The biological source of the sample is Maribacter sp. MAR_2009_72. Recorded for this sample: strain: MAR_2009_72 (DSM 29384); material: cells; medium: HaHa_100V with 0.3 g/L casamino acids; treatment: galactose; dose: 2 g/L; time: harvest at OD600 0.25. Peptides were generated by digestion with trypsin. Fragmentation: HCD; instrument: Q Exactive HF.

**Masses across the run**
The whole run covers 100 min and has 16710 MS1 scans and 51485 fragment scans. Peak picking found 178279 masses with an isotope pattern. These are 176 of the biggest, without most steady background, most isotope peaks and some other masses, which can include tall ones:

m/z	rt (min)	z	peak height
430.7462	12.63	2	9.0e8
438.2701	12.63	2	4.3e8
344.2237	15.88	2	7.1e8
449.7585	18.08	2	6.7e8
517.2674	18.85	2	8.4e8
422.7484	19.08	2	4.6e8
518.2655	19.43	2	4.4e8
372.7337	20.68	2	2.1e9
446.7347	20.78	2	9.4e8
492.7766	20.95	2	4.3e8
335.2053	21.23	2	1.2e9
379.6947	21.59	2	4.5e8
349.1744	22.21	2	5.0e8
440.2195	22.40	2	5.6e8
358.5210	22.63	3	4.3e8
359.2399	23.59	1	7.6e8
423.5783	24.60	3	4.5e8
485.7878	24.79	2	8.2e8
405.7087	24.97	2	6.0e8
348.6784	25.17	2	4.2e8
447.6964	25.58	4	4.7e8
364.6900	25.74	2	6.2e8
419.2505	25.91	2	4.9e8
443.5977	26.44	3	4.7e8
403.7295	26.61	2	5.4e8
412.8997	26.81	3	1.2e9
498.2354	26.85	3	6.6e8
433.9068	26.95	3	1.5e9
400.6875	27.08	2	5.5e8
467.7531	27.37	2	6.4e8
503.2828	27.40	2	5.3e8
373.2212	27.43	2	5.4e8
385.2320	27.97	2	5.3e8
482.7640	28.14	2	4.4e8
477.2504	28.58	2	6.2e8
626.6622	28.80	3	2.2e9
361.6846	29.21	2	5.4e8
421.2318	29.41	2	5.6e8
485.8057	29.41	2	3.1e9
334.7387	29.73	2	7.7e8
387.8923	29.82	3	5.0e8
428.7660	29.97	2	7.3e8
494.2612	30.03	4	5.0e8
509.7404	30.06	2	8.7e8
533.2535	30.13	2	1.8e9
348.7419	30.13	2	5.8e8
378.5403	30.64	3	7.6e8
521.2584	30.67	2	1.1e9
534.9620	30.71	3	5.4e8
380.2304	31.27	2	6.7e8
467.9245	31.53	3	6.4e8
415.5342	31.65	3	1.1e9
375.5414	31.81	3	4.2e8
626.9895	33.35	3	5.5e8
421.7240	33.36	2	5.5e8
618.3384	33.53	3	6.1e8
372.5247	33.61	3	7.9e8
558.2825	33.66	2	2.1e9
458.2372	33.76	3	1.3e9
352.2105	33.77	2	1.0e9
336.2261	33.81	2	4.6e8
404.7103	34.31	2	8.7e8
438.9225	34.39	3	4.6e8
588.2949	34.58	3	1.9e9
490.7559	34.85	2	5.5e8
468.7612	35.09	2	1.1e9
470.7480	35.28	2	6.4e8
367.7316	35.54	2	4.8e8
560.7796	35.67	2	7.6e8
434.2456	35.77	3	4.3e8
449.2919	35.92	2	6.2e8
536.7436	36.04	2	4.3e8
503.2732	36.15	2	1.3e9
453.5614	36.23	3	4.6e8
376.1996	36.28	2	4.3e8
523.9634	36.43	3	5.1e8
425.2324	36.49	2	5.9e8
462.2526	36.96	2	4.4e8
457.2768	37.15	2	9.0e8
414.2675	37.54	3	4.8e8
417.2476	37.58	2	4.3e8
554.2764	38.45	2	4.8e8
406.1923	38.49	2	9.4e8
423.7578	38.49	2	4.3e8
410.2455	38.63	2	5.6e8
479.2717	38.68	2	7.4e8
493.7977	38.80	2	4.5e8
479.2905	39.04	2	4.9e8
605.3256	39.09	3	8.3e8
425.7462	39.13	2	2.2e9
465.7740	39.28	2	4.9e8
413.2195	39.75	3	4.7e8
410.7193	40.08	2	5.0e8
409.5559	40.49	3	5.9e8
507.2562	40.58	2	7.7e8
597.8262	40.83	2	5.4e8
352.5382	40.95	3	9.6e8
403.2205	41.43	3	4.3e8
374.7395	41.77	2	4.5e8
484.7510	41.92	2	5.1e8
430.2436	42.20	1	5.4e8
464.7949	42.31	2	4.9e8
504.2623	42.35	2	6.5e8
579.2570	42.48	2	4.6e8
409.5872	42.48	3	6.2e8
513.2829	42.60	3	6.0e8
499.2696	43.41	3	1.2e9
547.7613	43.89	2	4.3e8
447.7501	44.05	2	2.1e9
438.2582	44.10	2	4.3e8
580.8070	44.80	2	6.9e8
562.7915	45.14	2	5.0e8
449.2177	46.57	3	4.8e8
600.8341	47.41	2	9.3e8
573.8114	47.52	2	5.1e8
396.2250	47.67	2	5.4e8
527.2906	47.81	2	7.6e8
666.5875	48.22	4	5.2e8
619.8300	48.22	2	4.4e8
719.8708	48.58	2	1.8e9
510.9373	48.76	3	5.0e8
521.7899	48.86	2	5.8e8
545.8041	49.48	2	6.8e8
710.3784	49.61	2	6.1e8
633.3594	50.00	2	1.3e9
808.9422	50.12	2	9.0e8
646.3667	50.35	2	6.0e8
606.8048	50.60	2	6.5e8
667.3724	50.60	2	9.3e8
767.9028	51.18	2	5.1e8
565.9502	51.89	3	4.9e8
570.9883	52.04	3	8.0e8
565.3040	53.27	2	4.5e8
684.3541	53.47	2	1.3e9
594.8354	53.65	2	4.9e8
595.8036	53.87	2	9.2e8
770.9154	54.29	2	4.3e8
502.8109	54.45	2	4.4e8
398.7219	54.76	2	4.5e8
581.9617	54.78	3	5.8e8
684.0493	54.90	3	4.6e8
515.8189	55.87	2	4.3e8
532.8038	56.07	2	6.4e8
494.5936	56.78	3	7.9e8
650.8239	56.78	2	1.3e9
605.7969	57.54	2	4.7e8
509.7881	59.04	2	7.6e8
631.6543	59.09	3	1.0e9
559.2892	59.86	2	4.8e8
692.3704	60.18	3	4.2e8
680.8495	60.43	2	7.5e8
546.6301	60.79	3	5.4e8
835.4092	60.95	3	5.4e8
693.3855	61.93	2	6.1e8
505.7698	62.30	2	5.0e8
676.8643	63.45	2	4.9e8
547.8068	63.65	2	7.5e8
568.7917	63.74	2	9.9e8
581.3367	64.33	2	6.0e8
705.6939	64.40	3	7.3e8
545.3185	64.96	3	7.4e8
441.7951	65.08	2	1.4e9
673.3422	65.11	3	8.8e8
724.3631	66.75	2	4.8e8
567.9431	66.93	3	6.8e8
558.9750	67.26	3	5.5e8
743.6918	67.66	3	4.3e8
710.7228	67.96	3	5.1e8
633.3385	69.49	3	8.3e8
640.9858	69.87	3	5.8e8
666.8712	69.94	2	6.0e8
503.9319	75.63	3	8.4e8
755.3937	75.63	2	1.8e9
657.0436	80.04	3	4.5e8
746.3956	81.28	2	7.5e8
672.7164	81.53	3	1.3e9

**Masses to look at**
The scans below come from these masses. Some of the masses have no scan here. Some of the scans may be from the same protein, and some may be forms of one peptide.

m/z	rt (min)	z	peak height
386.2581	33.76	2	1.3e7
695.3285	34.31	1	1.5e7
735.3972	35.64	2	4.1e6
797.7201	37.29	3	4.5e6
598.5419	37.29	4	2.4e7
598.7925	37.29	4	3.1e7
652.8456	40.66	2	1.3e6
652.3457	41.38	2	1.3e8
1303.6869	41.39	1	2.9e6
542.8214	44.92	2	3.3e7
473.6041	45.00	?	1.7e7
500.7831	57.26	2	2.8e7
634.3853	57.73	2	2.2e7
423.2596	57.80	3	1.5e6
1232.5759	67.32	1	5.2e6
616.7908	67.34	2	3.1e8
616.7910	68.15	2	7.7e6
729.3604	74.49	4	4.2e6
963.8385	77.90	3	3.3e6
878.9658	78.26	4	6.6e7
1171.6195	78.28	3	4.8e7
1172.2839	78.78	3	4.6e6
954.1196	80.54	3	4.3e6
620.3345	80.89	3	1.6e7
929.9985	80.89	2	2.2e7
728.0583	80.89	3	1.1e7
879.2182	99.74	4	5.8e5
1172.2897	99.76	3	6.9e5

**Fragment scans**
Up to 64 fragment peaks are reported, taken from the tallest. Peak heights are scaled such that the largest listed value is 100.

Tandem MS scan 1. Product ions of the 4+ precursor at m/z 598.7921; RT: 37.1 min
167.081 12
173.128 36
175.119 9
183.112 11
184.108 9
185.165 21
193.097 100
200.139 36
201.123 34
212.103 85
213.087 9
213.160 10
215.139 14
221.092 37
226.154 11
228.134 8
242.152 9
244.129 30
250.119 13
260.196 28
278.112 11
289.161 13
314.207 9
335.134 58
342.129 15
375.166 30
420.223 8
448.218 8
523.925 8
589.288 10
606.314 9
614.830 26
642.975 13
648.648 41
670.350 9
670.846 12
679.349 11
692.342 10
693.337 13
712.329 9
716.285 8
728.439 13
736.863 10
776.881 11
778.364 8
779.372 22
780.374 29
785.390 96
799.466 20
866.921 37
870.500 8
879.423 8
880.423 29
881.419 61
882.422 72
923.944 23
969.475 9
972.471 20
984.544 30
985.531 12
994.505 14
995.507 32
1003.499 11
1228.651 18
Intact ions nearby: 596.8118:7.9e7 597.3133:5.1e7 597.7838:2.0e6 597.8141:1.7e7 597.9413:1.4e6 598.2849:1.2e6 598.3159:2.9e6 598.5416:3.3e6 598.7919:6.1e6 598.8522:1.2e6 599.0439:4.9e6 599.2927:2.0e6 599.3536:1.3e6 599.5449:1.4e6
Explained peaks: 193.10: a2 | 221.09: b2 | 260.20: y2 | 335.13: b3 | 342.13: int. PDE | 375.17: int. PNY | 420.22: a4 | 448.22: b4 | 523.93: y13^3 | 606.31: y10-NH3^2 | 614.83: y10^2 | 648.65: y16^3 | 670.35: y11-H2O^2 | 670.85: y11-H2O^2 M+1 | 679.35: y11^2 | 712.33: int. PKNDQE | 716.29: int. PNYPDE | 736.86: y12^2 | 776.88: y13-NH3^2 | 785.39: y13^2 | 866.92: y14^2 | 923.94: y15^2 | 972.47: y16^2 | 1003.50: y8 | 1228.65: y10
Best candidate: GYNLPNYPDEPKNDQEKEIK isolated at M+1 (confidence 99%)

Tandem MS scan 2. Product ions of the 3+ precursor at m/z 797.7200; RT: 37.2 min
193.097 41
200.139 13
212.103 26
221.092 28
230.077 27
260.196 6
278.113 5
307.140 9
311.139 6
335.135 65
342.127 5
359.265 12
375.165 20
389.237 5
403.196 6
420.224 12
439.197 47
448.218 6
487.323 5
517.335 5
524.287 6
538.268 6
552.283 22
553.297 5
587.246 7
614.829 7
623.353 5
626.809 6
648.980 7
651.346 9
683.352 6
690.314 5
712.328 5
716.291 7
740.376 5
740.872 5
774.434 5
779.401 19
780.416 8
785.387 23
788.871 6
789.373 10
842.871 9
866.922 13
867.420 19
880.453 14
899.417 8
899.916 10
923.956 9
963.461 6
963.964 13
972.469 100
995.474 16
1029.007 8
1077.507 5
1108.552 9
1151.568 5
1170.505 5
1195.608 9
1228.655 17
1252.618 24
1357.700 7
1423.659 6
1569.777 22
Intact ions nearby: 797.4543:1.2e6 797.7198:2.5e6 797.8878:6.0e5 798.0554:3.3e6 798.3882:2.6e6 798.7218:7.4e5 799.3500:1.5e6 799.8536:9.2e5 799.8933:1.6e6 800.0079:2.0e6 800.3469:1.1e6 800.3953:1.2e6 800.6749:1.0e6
Explained peaks: 193.10: a2 | 212.10: int. PN | 221.09: b2 | 230.08: int. ND | 260.20: y2 | 278.11: int. YN | 307.14: a3 | 335.14: b3 | 342.13: int. PDE | 375.17: int. PNY | 389.24: y3 | 420.22: a4 | 448.22: b4 | 517.34: y4 | 587.25: int. PNYPD | 614.83: y10^2 | 712.33: int. PKNDQE | 716.29: int. PNYPDE | 774.43: y6 | 785.39: y13^2 | 866.92: y14^2 | 867.42: y14^2 M+1 | 963.46: y16-H2O^2 | 963.96: y16-NH3^2 | 972.47: y16^2 | 1029.01: y17^2 | 1228.66: y10 | 1357.70: y11 | 1569.78: y13
Best candidate: GYNLPNYPDEPKNDQEKEIK (confidence 99%)

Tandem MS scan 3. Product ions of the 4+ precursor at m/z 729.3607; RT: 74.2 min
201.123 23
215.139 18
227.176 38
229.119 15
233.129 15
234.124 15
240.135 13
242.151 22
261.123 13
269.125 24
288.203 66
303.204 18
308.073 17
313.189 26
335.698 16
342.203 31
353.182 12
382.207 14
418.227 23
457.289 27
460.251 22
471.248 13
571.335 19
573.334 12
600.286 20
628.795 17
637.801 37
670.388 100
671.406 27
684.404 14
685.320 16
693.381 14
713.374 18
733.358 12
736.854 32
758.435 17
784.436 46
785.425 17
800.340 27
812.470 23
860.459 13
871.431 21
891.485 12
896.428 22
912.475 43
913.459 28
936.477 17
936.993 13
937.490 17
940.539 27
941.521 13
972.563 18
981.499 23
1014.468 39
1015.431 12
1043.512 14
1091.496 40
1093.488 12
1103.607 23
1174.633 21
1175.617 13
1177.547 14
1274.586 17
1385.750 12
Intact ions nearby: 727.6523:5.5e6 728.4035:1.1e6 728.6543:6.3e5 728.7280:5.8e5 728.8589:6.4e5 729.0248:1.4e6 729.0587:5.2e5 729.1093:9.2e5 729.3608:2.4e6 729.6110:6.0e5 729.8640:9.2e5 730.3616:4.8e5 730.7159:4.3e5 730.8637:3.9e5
Explained peaks: no assignments
Best candidate: no peptide assigned

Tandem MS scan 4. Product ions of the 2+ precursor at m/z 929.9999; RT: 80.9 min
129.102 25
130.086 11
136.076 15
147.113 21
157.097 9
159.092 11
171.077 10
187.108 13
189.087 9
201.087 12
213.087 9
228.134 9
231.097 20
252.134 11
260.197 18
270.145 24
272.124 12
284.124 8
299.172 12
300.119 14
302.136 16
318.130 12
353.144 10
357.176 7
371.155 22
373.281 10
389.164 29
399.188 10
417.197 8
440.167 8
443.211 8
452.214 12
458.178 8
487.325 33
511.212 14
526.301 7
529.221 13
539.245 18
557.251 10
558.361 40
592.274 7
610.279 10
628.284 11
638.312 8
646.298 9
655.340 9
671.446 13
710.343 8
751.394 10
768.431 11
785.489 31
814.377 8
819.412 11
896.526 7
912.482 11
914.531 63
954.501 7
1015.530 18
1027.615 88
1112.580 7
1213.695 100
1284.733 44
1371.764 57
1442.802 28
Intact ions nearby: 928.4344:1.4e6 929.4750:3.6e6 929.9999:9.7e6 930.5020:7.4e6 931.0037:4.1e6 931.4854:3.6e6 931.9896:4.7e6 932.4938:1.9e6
Explained peaks: 129.10: y1-H2O | 130.09: y1-NH3 | 147.11: y1 | 159.09: imm W | 171.08: int. ST-H2O | 187.11: b2 | 189.09: int. ST | 201.09: int. EA | 213.09: int. TE-H2O | 228.13: int. NI | 231.10: int. TE | 260.20: y2 | 270.15: b3-H2O | 284.12: int. TEA-H2O | 299.17: int. NIA | 300.12: int. STE-H2O | 302.14: int. TEA | 318.13: int. STE | 357.18: int. LEN | 373.28: y3 | 389.16: int. STEA | 399.19: b4-H2O | 417.20: b4 | 487.33: y4 | 558.36: y5 | 671.45: y6 | 785.49: y7 | 814.38: b8-H2O | 896.53: y8-H2O | 914.53: y8 | 1027.62: y9 | 1213.70: y10 | 1284.73: y11 | 1371.76: y12 | 1442.80: y13
Best candidate: VSTEASAWLENIANLIK (confidence 99%)

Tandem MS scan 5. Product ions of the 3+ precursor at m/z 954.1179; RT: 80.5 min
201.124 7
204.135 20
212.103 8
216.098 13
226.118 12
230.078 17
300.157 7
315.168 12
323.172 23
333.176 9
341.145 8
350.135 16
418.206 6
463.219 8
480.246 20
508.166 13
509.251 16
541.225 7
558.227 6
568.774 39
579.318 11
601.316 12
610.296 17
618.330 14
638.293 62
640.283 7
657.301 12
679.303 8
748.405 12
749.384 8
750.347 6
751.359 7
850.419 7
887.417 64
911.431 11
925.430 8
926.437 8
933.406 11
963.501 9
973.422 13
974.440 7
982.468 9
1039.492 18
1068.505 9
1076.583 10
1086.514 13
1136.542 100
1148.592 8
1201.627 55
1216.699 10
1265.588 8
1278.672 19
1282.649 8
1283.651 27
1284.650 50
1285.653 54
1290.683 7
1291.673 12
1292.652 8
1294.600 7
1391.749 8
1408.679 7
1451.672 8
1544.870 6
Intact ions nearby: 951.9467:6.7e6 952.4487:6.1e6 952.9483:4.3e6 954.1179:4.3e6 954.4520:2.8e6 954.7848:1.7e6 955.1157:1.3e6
Explained peaks: 204.14: y2 | 216.10: int. GAS | 226.12: int. PQ | 300.16: int. GEI | 315.17: y3-H2O | 323.17: int. PPQ | 333.18: y3 | 350.14: b3 | 463.22: b4 | 480.25: y4 | 509.25: int. PPQW | 568.77: y11^2 | 579.32: y5 | 638.29: int. PPQWE | 679.30: b6-H2O | 887.42: y16^2 | 911.43: y8 | 973.42: b8 | 982.47: y9 | 1039.49: y10 | 1068.51: b9-H2O | 1086.51: b9 | 1136.54: y11 | 1265.59: y12 | 1408.68: b12 | 1451.67: y13
Best candidate: YGEIFSFEIPPQWEPGASNMVFEGK isolated at M+1 (confidence 99%)

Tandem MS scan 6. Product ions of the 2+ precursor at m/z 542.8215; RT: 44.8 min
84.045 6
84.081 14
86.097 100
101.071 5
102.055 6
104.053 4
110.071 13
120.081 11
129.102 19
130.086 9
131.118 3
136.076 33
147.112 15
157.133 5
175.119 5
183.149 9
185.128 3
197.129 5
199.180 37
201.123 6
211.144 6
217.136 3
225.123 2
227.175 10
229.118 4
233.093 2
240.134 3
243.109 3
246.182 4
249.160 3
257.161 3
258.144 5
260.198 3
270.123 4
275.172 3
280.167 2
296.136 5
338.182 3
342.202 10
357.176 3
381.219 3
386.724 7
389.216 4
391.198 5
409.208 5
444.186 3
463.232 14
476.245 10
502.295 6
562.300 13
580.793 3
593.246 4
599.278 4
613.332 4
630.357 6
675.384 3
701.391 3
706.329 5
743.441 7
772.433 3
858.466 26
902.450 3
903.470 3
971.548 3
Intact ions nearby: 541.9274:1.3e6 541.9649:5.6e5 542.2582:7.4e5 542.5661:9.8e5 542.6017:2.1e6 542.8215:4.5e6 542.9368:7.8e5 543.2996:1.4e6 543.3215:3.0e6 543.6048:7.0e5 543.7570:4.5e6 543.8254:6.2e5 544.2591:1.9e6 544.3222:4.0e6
Explained peaks: 84.05: imm Q-NH3 | 84.08: imm K-NH3 | 86.10: imm L/I | 101.07: imm Q | 129.10: y1-H2O | 130.09: y1-NH3 | 147.11: y1 | 199.18: a2 | 201.12: int. LD-CO | 227.18: b2 | 229.12: int. LD | 243.11: int. QN | 260.20: y2 | 342.20: b3 | 357.18: int. DIQ | 502.30: y4 | 613.33: y5-NH3 | 630.36: y5 | 743.44: y6 | 858.47: y7 | 971.55: y8
Best candidate: LLDIQNQIK (confidence 95%)

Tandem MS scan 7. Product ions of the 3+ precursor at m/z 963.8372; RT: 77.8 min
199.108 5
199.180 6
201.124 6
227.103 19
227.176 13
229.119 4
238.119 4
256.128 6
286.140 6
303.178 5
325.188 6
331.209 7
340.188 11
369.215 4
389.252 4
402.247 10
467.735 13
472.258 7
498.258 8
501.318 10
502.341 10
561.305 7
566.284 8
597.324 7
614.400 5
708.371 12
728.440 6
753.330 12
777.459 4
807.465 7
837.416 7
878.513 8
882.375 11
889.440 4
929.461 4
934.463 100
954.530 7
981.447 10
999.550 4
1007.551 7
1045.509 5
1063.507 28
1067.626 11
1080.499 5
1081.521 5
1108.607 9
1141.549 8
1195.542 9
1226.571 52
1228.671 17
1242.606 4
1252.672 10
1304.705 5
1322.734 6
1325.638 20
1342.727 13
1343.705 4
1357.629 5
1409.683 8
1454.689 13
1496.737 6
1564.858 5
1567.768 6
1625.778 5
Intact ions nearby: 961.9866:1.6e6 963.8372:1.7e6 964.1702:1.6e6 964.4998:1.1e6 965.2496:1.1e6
Explained peaks: 199.11: int. PE-CO | 201.12: int. EV-CO | 227.10: int. PE | 229.12: int. EV | 238.12: int. PSA-H2O | 256.13: int. PSA | 286.14: int. EGV | 331.21: y3 | 340.19: int. LPE | 369.22: int. LPSA | 389.25: b3 | 467.74: y8^2 | 498.26: int. PSALE | 502.34: b4 | 561.31: y5 | 566.28: int. PEPEL | 597.32: int. PSALEV | 708.37: y6 | 728.44: b6 | 807.47: b7-H2O | 837.42: y7 | 934.46: y8 | 954.53: b8 | 1045.51: y9-H2O | 1063.51: y9 | 1067.63: b9 | 1081.52: y19^2 | 1226.57: y10 | 1242.61: y22-NH3^2 | 1304.71: b12-H2O | 1322.73: b12 | 1325.64: y11 | 1454.69: y12 | 1564.86: b14 | 1567.77: y13
Best candidate: LFKLPEPELPSALEVYEPEFTEGVR (confidence 99%)

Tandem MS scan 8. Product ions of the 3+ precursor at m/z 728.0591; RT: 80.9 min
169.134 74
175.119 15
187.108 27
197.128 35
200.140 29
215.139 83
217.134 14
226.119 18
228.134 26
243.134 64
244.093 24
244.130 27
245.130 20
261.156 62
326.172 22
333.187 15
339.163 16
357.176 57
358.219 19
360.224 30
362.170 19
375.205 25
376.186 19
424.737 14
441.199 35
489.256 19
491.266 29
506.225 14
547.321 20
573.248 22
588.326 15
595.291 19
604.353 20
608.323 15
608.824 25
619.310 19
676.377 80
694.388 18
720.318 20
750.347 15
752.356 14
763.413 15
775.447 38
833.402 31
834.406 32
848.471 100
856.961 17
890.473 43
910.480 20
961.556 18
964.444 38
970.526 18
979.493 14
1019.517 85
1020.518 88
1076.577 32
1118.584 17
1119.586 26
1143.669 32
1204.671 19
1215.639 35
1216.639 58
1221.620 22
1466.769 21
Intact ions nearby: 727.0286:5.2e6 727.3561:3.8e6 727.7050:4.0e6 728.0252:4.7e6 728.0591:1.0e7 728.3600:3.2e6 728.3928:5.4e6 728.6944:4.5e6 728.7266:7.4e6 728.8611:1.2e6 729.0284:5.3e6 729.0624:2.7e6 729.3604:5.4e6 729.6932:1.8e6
Explained peaks: 215.14: a2 | 243.13: b2 | 244.13: y2-NH3 | 261.16: y2 | 326.17: int. DIP | 339.16: b3-H2O | 357.18: b3 | 360.22: y3 | 362.17: int. FVD | 375.21: int. NLF | 424.74: y7^2 | 489.26: int. PFLM | 491.27: y4 | 506.23: int. DFKD | 588.33: int. PFLMV | 604.35: y5 | 676.38: y11^2 | 848.47: y7 | 856.96: y14^2 | 961.56: y8 | 970.53: y16^2 | 1076.58: y9 | 1204.67: y10 | 1221.62: b10 | 1466.77: y12
Best candidate: IENLFVDFKDIPFLMVNK (confidence 99%)

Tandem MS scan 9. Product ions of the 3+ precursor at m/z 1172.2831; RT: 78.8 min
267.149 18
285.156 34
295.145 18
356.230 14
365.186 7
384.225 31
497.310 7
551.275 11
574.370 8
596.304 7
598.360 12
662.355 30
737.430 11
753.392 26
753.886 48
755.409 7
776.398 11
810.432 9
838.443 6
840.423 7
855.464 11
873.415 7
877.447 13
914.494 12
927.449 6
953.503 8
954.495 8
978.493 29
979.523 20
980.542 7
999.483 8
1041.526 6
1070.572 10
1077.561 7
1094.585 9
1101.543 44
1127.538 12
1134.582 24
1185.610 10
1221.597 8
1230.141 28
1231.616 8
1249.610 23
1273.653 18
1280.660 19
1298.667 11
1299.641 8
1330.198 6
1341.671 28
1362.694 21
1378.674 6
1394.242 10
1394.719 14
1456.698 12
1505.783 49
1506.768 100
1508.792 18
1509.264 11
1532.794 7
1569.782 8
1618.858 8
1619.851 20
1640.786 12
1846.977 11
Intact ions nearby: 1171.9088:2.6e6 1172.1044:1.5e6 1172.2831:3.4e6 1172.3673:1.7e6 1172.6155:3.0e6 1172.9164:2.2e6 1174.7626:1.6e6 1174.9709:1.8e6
Explained peaks: 267.15: b3-H2O | 285.16: b3 | 356.23: a4 | 384.23: b4 | 497.31: b5 | 574.37: y5 | 598.36: b6 | 737.43: y6 | 753.89: y12^2 | 810.43: y13^2 | 838.44: b9-NH3 | 855.46: b9 | 1077.56: y9-NH3 | 1094.59: y9 | 1230.14: y22^2 | 1273.65: y23^2 | 1280.66: y10 | 1330.20: y24^2 | 1394.24: y26^2 | 1506.77: y12 | 1509.26: y28^2 | 1619.85: y13 | 1846.98: y15
Best candidate: GINVITEGALSPSGTGNVNIIPQ(deam)WDELYSAIRK isolated at M+1 (confidence 60%); GINVITEGALSPSGTGNVN(deam)IIPQWDELYSAIRK isolated at M+1 (confidence 20%); GINVITEGALSPSGTGN(deam)VNIIPQWDELYSAIRK isolated at M+1 (confidence 5%)

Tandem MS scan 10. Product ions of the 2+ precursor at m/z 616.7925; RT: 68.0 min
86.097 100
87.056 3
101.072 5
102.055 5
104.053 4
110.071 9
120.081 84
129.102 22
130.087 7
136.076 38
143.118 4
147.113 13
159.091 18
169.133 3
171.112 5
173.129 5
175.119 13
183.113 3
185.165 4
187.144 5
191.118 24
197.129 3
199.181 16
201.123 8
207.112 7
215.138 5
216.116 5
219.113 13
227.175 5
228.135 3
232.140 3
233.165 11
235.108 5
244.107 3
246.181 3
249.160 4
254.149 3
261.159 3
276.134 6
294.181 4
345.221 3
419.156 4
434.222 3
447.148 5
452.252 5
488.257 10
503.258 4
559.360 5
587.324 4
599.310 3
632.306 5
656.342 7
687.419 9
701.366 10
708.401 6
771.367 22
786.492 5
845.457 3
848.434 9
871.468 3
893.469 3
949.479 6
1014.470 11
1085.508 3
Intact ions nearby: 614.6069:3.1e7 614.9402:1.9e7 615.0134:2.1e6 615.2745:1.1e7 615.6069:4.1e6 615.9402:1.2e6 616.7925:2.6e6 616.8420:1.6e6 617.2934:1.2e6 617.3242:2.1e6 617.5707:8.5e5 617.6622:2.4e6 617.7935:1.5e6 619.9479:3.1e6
Explained peaks: 120.08: imm F | 129.10: y1-H2O | 130.09: y1-NH3 | 147.11: y1 | 159.09: imm W | 191.12: a2 | 219.11: b2 | 276.13: b3 | 294.18: y2 | 452.25: y4 | 656.34: y6 | 771.37: y7 | 1014.47: y9 | 1085.51: y10
Best candidate: FAGWDGFGTFK (confidence 99%)

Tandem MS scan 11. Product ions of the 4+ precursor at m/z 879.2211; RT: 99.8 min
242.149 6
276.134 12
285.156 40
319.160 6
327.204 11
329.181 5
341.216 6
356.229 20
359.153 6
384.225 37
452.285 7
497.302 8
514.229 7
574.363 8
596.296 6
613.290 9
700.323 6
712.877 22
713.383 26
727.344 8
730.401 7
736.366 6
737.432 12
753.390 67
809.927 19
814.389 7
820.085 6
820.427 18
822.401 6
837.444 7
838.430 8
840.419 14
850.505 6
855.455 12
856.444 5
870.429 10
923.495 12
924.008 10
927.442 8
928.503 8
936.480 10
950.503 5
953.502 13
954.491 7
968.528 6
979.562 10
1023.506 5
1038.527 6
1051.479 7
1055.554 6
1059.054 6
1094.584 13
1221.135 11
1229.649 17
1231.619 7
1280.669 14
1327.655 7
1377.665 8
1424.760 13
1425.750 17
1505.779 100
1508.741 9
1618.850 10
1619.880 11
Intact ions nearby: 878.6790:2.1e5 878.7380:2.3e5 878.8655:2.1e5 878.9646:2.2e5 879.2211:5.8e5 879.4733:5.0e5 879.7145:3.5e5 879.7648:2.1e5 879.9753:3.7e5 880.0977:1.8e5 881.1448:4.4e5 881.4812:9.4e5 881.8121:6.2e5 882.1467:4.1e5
Explained peaks: 242.15: int. GAL | 285.16: b3 | 327.20: int. INV | 329.18: int. GALS | 341.22: int. NII | 356.23: a4 | 359.15: int. TEGA | 384.23: b4 | 452.29: int. IIPQ | 497.30: b5 | 514.23: int. PSGTGN | 574.36: y5 | 737.43: y6 | 753.39: y12^2 | 809.93: y13^2 | 820.09: y22^3 | 820.43: y22^3 M+1 | 837.44: b9-H2O | 838.43: b9-NH3 | 850.51: y7 | 855.46: b9 | 923.50: y15^2 | 968.53: b10 | 979.56: y8 | 1038.53: b11-NH3 | 1055.55: b11 | 1094.58: y9 | 1221.14: y22-NH3^2 | 1229.65: y22^2 | 1280.67: y10 | 1505.78: y12 | 1618.85: y13
Best candidate: GINVITEGALSPSGTGNVNIIPQWDELYSAIRK isolated at M+1 (confidence 80%); GINVITEGALSPSGTGN(deam)VNIIPQWDELYSAIRK (confidence 5%)

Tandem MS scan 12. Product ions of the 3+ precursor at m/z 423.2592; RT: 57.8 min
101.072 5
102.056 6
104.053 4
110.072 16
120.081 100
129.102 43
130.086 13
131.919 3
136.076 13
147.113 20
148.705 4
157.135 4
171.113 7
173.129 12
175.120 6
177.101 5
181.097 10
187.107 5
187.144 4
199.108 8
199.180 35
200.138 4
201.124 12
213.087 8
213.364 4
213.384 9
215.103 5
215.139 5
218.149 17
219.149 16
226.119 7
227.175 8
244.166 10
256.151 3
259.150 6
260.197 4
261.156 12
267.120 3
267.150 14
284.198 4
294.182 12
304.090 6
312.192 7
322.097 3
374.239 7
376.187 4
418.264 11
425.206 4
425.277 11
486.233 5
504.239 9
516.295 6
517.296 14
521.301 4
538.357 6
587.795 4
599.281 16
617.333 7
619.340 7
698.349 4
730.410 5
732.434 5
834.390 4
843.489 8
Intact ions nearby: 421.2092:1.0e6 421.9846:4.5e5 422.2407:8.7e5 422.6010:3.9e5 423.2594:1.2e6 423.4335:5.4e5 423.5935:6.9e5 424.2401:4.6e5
Explained peaks: 101.07: imm Q | 129.10: y1-H2O | 130.09: y1-NH3 | 147.11: y1 | 199.18: a2 | 227.18: b2 | 261.16: y2 | 294.18: int. IPT-H2O | 312.19: int. IPT | 376.19: y3 | 425.28: b4 | 486.23: y4-H2O | 504.24: y4 | 521.30: y9^2 | 538.36: b5 | 617.33: y5 | 730.41: y6 | 843.49: y7
Best candidate: LIPTLLIQDNK (confidence 99%)

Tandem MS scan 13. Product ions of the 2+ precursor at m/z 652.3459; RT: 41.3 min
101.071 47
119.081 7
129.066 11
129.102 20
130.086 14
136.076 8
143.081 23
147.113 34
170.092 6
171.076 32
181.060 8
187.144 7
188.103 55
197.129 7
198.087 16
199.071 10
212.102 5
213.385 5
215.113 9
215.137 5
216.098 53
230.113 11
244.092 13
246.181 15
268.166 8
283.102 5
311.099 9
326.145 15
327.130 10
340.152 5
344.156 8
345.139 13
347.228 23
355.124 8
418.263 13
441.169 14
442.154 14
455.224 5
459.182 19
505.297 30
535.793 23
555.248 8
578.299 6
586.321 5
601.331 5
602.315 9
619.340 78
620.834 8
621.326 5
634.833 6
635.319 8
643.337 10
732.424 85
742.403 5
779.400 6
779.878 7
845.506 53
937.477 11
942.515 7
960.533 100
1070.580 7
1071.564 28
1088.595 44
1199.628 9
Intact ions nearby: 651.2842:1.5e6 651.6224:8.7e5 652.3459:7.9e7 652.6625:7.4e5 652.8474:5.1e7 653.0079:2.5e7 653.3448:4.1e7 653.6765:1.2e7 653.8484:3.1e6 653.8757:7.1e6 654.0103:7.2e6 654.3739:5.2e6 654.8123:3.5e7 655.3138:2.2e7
Explained peaks: 101.07: imm Q | 129.10: y1-H2O | 130.09: y1-NH3 | 147.11: y1 | 188.10: a2 | 198.09: b2-H2O | 199.07: b2-NH3 | 212.10: int. TQ-H2O | 216.10: b2 | 230.11: int. TQ | 244.09: int. QD | 246.18: y2 | 326.15: b3-H2O | 327.13: b3-NH3 | 344.16: b3 | 345.14: int. TQD | 347.23: y3 | 418.26: y4 | 441.17: b4-H2O | 442.15: b4-NH3 | 459.18: b4 | 505.30: y5 | 535.79: y10-H2O^2 | 586.32: y11-H2O^2 | 601.33: y6-H2O | 602.32: y6-NH3 | 619.34: y6 | 643.34: prec-H2O^2 | 732.42: y7 | 845.51: y8 | 942.52: y9-H2O | 960.53: y9 | 1070.58: y10-H2O | 1071.56: y10-NH3 | 1088.60: y10
Best candidate: NTQDLLNSATVK (confidence 99%)

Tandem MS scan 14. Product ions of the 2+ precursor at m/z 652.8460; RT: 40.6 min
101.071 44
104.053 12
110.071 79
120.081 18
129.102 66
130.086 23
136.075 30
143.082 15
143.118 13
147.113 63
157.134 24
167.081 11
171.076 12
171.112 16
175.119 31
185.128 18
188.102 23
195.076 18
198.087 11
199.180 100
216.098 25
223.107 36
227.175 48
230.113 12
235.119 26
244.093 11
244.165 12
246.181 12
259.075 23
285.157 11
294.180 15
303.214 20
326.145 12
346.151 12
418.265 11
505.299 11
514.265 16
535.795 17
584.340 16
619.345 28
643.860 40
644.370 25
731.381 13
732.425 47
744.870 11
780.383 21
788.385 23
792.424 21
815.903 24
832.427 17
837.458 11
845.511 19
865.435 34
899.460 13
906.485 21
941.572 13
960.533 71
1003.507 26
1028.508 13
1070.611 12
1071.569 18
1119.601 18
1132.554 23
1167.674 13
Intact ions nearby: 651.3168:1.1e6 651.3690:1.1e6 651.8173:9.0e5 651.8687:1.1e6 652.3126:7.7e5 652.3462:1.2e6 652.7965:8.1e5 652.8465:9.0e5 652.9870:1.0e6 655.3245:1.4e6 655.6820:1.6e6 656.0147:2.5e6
Explained peaks: 101.07: imm Q | 129.10: y1-H2O | 130.09: y1-NH3 | 147.11: y1 | 188.10: a2 | 198.09: b2-H2O | 216.10: b2 | 246.18: y2 | 326.15: b3-H2O | 418.27: y4 | 505.30: y5 | 535.80: y10-H2O^2 | 619.35: y6 | 732.43: y7 | 845.51: y8 | 960.53: y9 | 1071.57: y10-NH3
Best candidate: NTQDLLNSATVK isolated at M+1 (confidence 99%)

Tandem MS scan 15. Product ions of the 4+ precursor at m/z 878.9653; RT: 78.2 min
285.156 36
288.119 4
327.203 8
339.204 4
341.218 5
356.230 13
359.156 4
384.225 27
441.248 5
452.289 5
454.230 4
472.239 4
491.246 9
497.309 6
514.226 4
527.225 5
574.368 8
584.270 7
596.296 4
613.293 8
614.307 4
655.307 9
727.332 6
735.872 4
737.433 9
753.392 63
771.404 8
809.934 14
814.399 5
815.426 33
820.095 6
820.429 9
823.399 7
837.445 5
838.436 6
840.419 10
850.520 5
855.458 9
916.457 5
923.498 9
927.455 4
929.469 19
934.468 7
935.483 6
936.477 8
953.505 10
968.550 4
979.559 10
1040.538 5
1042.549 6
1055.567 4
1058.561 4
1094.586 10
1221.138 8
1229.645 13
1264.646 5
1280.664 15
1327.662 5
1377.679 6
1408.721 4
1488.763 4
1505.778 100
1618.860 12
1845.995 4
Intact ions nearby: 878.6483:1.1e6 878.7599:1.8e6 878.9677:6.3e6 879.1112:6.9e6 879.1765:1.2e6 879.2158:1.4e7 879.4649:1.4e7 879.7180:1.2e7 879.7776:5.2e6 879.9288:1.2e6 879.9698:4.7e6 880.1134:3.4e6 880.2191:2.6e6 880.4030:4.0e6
Explained peaks: 285.16: b3 | 288.12: int. TEG | 327.20: int. INV | 341.22: int. NII | 356.23: a4 | 359.16: int. TEGA | 384.23: b4 | 441.25: int. NVNI | 452.29: int. IIPQ | 497.31: b5 | 514.23: int. PSGTGN | 527.23: int. PQWD | 574.37: y5 | 737.43: y6 | 753.39: y12^2 | 809.93: y13^2 | 820.10: y22^3 | 820.43: y22^3 M+1 | 837.45: b9-H2O | 838.44: b9-NH3 | 850.52: y7 | 855.46: b9 | 923.50: y15^2 | 968.55: b10 | 979.56: y8 | 1055.57: b11 | 1058.56: y18^2 | 1094.59: y9 | 1221.14: y22-NH3^2 | 1229.65: y22^2 | 1264.65: y23-NH3^2 | 1280.66: y10 | 1408.72: y11 | 1488.76: y12-NH3 | 1505.78: y12 | 1618.86: y13 | 1846.00: y15
Best candidate: GINVITEGALSPSGTGNVNIIPQWDELYSAIRK (confidence 99%)
Likely co-fragmented peptide: QPLFDAVYINFGNNLNPNLTNEK (3+), giving 339.20: b3 | 491.25: y4 | 771.40: b7 | 815.43: y7 | 929.47: y8 | 934.47: b8 | 1042.55: y9 | 1327.66: y12

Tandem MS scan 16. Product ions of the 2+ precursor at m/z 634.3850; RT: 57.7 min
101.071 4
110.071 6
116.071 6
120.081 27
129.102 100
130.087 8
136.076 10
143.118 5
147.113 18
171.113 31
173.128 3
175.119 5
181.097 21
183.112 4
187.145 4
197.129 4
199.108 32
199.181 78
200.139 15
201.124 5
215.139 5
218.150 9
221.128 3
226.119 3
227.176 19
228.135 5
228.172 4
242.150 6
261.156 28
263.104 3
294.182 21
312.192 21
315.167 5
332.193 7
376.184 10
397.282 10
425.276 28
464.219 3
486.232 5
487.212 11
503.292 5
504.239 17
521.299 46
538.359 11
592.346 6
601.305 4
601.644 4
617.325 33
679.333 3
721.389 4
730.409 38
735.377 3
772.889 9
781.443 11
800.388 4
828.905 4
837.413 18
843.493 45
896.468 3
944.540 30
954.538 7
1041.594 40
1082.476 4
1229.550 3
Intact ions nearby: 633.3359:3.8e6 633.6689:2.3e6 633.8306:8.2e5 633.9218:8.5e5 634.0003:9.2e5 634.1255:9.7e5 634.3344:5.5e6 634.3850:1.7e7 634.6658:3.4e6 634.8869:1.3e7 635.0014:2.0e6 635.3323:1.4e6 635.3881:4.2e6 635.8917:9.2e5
Same neutral mass as scan 12, at another charge and at about the same time. The peaks in common include that scan's y1, y2, y3, y4, y5, y6, y7 and y9^2.
Explained peaks: 101.07: imm Q | 129.10: y1-H2O | 130.09: y1-NH3 | 147.11: y1 | 171.11: int. PT-CO | 181.10: int. PT-H2O | 187.15: int. TL-CO | 197.13: int. TL-H2O | 199.11: int. PT | 199.18: a2 | 215.14: int. TL | 227.18: b2 | 242.15: int. IQ | 261.16: y2 | 294.18: int. IPT-H2O | 312.19: int. IPT | 376.18: y3 | 397.28: a4 | 425.28: b4 | 486.23: y4-H2O | 487.21: y4-NH3 | 504.24: y4 | 521.30: y9^2 | 538.36: b5 | 617.33: y5 | 730.41: y6 | 843.49: y7 | 944.54: y8 | 1041.59: y9
Best candidate: LIPTLLIQDNK (confidence 99%)

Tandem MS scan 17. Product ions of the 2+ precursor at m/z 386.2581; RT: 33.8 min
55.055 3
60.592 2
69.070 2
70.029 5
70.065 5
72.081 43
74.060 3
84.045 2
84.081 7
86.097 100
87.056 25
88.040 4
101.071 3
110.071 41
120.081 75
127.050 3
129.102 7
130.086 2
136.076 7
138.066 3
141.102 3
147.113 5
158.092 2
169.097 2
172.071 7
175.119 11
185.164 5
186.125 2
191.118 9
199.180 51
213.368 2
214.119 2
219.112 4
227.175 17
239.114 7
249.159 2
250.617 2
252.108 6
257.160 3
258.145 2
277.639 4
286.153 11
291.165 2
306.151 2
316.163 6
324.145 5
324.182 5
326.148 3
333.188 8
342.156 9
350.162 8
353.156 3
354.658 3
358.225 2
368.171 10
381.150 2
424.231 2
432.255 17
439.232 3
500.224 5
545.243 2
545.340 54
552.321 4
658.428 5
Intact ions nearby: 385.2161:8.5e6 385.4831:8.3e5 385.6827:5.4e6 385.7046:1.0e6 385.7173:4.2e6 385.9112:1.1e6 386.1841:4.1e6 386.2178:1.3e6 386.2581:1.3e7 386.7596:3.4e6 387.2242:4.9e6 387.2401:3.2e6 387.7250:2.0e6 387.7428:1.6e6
Explained peaks: 72.08: imm V | 86.10: imm L/I | 158.09: y1-NH3 | 175.12: y1 | 199.18: a2 | 227.18: b2 | 258.15: int. VSA | 316.16: y3-NH3 | 333.19: y3 | 432.26: y4 | 545.34: y5 | 658.43: y6
Best candidate: IILVSAR (confidence 98%)
Protein: Cof subfamily of IIB subfamily of haloacid dehalogenase superfamily/HAD-superfamily hydrolase, subfamily IIB (SAMN05192545_0536, A0ABY0U2U0, Maribacter dokdonensis)

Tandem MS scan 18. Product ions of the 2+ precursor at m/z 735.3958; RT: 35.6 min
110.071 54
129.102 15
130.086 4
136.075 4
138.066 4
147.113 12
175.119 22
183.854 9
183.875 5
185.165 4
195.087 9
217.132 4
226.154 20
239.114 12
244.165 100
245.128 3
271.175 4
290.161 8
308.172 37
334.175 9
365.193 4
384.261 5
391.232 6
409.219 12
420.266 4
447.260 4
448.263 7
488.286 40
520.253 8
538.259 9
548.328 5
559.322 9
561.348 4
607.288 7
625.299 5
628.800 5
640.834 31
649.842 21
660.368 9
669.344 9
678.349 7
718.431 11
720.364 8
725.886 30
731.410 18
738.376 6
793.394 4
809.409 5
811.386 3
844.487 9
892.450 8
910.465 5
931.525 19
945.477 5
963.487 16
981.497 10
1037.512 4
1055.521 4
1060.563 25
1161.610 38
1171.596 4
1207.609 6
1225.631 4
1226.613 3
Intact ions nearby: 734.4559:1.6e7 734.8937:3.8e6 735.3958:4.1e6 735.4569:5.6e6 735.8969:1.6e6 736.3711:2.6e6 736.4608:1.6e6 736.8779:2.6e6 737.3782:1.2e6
Explained peaks: 110.07: imm H | 129.10: y1-H2O | 130.09: y1-NH3 | 147.11: y1 | 195.09: int. GH | 217.13: int. PF-CO | 226.15: y2-H2O | 239.11: int. HT | 244.17: y2 | 245.13: int. PF | 290.16: b3-H2O | 308.17: b3 | 391.23: y3 | 409.22: b4 | 488.29: y4 | 520.25: b5-H2O | 538.26: b5 | 559.32: y5 | 607.29: b6-H2O | 625.30: b6 | 640.83: y12-H2O^2 | 649.84: y12^2 | 660.37: y6 | 669.34: y13-H2O^2 | 678.35: y13^2 | 720.36: b7-H2O | 725.89: prec-H2O^2 | 731.41: y7 | 738.38: b7 | 809.41: b8 | 844.49: y8 | 892.45: b9-H2O | 910.47: b9 | 931.53: y9 | 963.49: b10-H2O | 981.50: b10 | 1060.56: y10 | 1161.61: y11 | 1207.61: b12-H2O | 1225.63: b12
Best candidate: LGHTESIATAPFPK isolated at M+1 (confidence 99%)

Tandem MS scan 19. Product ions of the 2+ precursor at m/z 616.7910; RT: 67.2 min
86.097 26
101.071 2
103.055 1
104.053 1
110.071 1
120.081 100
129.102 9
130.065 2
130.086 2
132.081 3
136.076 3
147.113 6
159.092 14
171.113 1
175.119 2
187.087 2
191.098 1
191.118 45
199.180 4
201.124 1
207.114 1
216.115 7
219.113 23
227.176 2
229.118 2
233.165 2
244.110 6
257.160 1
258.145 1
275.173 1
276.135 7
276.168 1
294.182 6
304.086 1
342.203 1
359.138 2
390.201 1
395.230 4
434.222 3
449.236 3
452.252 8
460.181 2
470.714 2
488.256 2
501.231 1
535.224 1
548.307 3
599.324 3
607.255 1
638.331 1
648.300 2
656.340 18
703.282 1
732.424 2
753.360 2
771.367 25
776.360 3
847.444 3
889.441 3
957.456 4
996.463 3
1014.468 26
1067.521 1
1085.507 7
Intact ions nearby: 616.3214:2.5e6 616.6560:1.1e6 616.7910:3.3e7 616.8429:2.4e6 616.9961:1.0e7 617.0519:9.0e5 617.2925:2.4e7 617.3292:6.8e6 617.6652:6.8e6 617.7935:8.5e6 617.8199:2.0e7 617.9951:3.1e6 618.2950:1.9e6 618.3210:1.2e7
The same precursor as scan 10. Shared peaks include that scan's b3, y1, y2, y4, y6, y7, y9 and y10.
Explained peaks: 120.08: imm F | 129.10: y1-H2O | 130.09: y1-NH3 | 147.11: y1 | 159.09: imm W | 191.12: a2 | 216.12: int. GW-CO | 219.11: b2 | 244.11: int. GW | 276.14: b3 | 294.18: y2 | 359.14: int. GWD | 395.23: y3 | 452.25: y4 | 470.71: y8-NH3^2 | 599.32: y5 | 638.33: y6-H2O | 656.34: y6 | 753.36: y7-H2O | 771.37: y7 | 957.46: y8 | 996.46: y9-H2O | 1014.47: y9 | 1085.51: y10
Best candidate: FAGWDGFGTFK (confidence 99%)

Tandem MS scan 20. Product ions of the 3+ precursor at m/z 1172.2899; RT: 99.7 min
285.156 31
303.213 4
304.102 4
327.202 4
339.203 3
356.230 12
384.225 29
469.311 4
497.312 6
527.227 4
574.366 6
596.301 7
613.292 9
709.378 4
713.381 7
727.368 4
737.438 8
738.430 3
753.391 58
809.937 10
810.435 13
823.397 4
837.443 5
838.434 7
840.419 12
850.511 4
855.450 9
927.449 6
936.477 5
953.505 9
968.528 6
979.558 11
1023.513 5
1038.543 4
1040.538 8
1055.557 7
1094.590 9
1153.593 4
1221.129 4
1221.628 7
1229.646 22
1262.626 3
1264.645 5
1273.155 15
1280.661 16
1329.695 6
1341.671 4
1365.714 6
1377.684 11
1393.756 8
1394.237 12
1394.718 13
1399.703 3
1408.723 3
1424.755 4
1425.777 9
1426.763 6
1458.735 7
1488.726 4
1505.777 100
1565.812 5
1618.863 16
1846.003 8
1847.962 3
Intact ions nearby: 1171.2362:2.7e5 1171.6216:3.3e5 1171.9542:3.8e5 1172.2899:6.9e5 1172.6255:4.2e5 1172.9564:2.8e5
Explained peaks: 285.16: b3 | 303.21: y2 | 327.20: int. INV | 339.20: int. IPQ | 356.23: a4 | 384.23: b4 | 469.31: a5 | 497.31: b5 | 527.23: int. PQWD | 574.37: y5 | 709.38: b7-H2O | 737.44: y6 | 753.39: y12^2 | 809.94: y13^2 | 810.44: y13^2 M+1 | 837.44: b9-H2O | 838.43: b9-NH3 | 850.51: y7 | 855.45: b9 | 968.53: b10 | 979.56: y8 | 1038.54: b11-NH3 | 1055.56: b11 | 1094.59: y9 | 1221.13: y22-NH3^2 | 1221.63: b13-H2O | 1229.65: y22^2 | 1264.65: y23-NH3^2 | 1273.16: y23^2 | 1280.66: y10 | 1329.70: y24^2 | 1408.72: y11 | 1488.73: y12-NH3 | 1505.78: y12 | 1618.86: y13 | 1846.00: y15
Best candidate: GINVITEGALSPSGTGNVNIIPQWDELYSAIRK isolated at M+2 (confidence 99%)

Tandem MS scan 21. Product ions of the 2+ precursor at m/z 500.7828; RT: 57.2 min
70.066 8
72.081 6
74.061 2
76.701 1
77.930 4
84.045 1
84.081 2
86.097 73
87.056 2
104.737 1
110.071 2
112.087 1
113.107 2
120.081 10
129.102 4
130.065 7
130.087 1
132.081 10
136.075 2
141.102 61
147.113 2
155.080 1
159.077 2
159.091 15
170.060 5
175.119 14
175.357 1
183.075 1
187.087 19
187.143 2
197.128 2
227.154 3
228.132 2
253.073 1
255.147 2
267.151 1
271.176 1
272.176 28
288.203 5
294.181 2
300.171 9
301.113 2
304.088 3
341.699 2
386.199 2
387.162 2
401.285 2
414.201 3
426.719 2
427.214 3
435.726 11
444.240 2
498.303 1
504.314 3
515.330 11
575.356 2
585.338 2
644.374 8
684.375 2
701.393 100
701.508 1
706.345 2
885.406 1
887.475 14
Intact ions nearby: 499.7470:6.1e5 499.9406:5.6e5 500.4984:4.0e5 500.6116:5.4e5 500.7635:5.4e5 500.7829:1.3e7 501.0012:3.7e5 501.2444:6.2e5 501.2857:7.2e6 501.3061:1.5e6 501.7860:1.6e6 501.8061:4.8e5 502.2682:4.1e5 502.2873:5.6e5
Explained peaks: 84.05: imm E-H2O | 86.10: imm L/I | 87.06: imm N | 112.09: imm R-NH3 | 159.09: imm W | 175.12: y1 | 228.13: int. NL | 271.18: y2-NH3 | 272.18: a2 | 288.20: y2 | 300.17: b2 | 301.11: int. GEN | 401.29: y3 | 414.20: int. GENL | 435.73: y7-NH3^2 | 444.24: y7^2 | 498.30: y4-NH3 | 515.33: y4 | 644.37: y5 | 684.38: y6-NH3 | 701.39: y6 | 887.48: y7
Best candidate: LWGENLLR (confidence 99%)

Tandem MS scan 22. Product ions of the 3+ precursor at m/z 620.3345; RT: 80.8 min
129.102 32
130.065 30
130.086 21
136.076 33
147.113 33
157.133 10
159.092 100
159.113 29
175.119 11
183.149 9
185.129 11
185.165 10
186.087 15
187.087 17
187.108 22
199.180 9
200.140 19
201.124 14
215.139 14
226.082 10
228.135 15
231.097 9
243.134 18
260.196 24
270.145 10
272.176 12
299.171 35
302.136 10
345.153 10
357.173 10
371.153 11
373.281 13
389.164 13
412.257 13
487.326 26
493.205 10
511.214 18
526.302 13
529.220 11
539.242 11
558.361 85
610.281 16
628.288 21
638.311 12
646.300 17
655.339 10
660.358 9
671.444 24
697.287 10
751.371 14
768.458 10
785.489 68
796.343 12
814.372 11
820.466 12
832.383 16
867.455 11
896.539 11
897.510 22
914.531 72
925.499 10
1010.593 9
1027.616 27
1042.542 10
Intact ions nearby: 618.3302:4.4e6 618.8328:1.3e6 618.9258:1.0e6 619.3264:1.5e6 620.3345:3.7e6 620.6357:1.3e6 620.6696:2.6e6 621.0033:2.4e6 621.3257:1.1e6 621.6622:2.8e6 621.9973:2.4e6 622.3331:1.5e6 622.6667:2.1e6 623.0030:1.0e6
Same neutral mass as scan 4, at another charge and at about the same time. The peaks in common include that scan's y2, y3, y4, y5, y6, y7, y8 and y9.
Explained peaks: 129.10: y1-H2O | 130.09: y1-NH3 | 147.11: y1 | 157.13: int. IA-CO | 159.09: imm W | 159.11: a2 | 185.13: int. IA | 186.09: int. AN | 187.11: b2 | 200.14: int. NI-CO | 215.14: int. LE-CO | 228.14: int. NI | 231.10: int. TE | 243.13: int. LE | 260.20: y2 | 270.15: b3-H2O | 299.17: int. NIA | 302.14: int. TEA | 345.15: int. SAW | 373.28: y3 | 389.16: int. STEA | 412.26: int. IANL | 487.33: y4 | 558.36: y5 | 628.29: b7-H2O | 646.30: b7 | 671.44: y6 | 768.46: y7-NH3 | 785.49: y7 | 814.37: b8-H2O | 832.38: b8 | 897.51: y8-NH3 | 914.53: y8 | 1010.59: y9-NH3 | 1027.62: y9
Best candidate: VSTEASAWLENIANLIK (confidence 99%)

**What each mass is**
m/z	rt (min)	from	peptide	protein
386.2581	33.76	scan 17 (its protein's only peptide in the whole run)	IILVSAR	Cof subfamily of IIB subfamily of haloacid dehalogenase superfamily/HAD-superfamily hydrolase, subfamily IIB (A0ABY0U2U0) (rests on one peptide)
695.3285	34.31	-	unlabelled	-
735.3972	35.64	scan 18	LGHTESIATAPFPK isolated at M+1	-
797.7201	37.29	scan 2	GYNLPNYPDEPKNDQEKEIK	-
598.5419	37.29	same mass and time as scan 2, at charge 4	GYNLPNYPDEPKNDQEKEIK	-
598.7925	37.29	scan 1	GYNLPNYPDEPKNDQEKEIK isolated at M+1	-
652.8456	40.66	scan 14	NTQDLLNSATVK isolated at M+1	-
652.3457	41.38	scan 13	NTQDLLNSATVK	-
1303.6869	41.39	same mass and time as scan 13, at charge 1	NTQDLLNSATVK	-
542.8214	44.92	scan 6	LLDIQNQIK	-
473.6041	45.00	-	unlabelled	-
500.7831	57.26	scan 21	LWGENLLR	-
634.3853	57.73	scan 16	LIPTLLIQDNK	-
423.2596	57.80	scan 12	LIPTLLIQDNK	-
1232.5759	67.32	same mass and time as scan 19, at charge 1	FAGWDGFGTFK	-
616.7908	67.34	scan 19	FAGWDGFGTFK	-
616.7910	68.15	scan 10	FAGWDGFGTFK	-
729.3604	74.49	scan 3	unlabelled	-
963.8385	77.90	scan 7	LFKLPEPELPSALEVYEPEFTEGVR	-
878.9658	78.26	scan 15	GINVITEGALSPSGTGNVNIIPQWDELYSAIRK	-
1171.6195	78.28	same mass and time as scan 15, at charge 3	GINVITEGALSPSGTGNVNIIPQWDELYSAIRK	-
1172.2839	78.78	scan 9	GINVITEGALSPSGTGNVNIIPQ(deam)WDELYSAIRK isolated at M+1 (uncertain)	-
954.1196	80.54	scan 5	YGEIFSFEIPPQWEPGASNMVFEGK isolated at M+1	-
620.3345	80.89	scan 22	VSTEASAWLENIANLIK	-
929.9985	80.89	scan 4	VSTEASAWLENIANLIK	-
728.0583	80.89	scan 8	IENLFVDFKDIPFLMVNK	-
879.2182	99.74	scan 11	GINVITEGALSPSGTGNVNIIPQWDELYSAIRK isolated at M+1 (uncertain)	-
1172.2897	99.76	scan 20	GINVITEGALSPSGTGNVNIIPQWDELYSAIRK isolated at M+2	-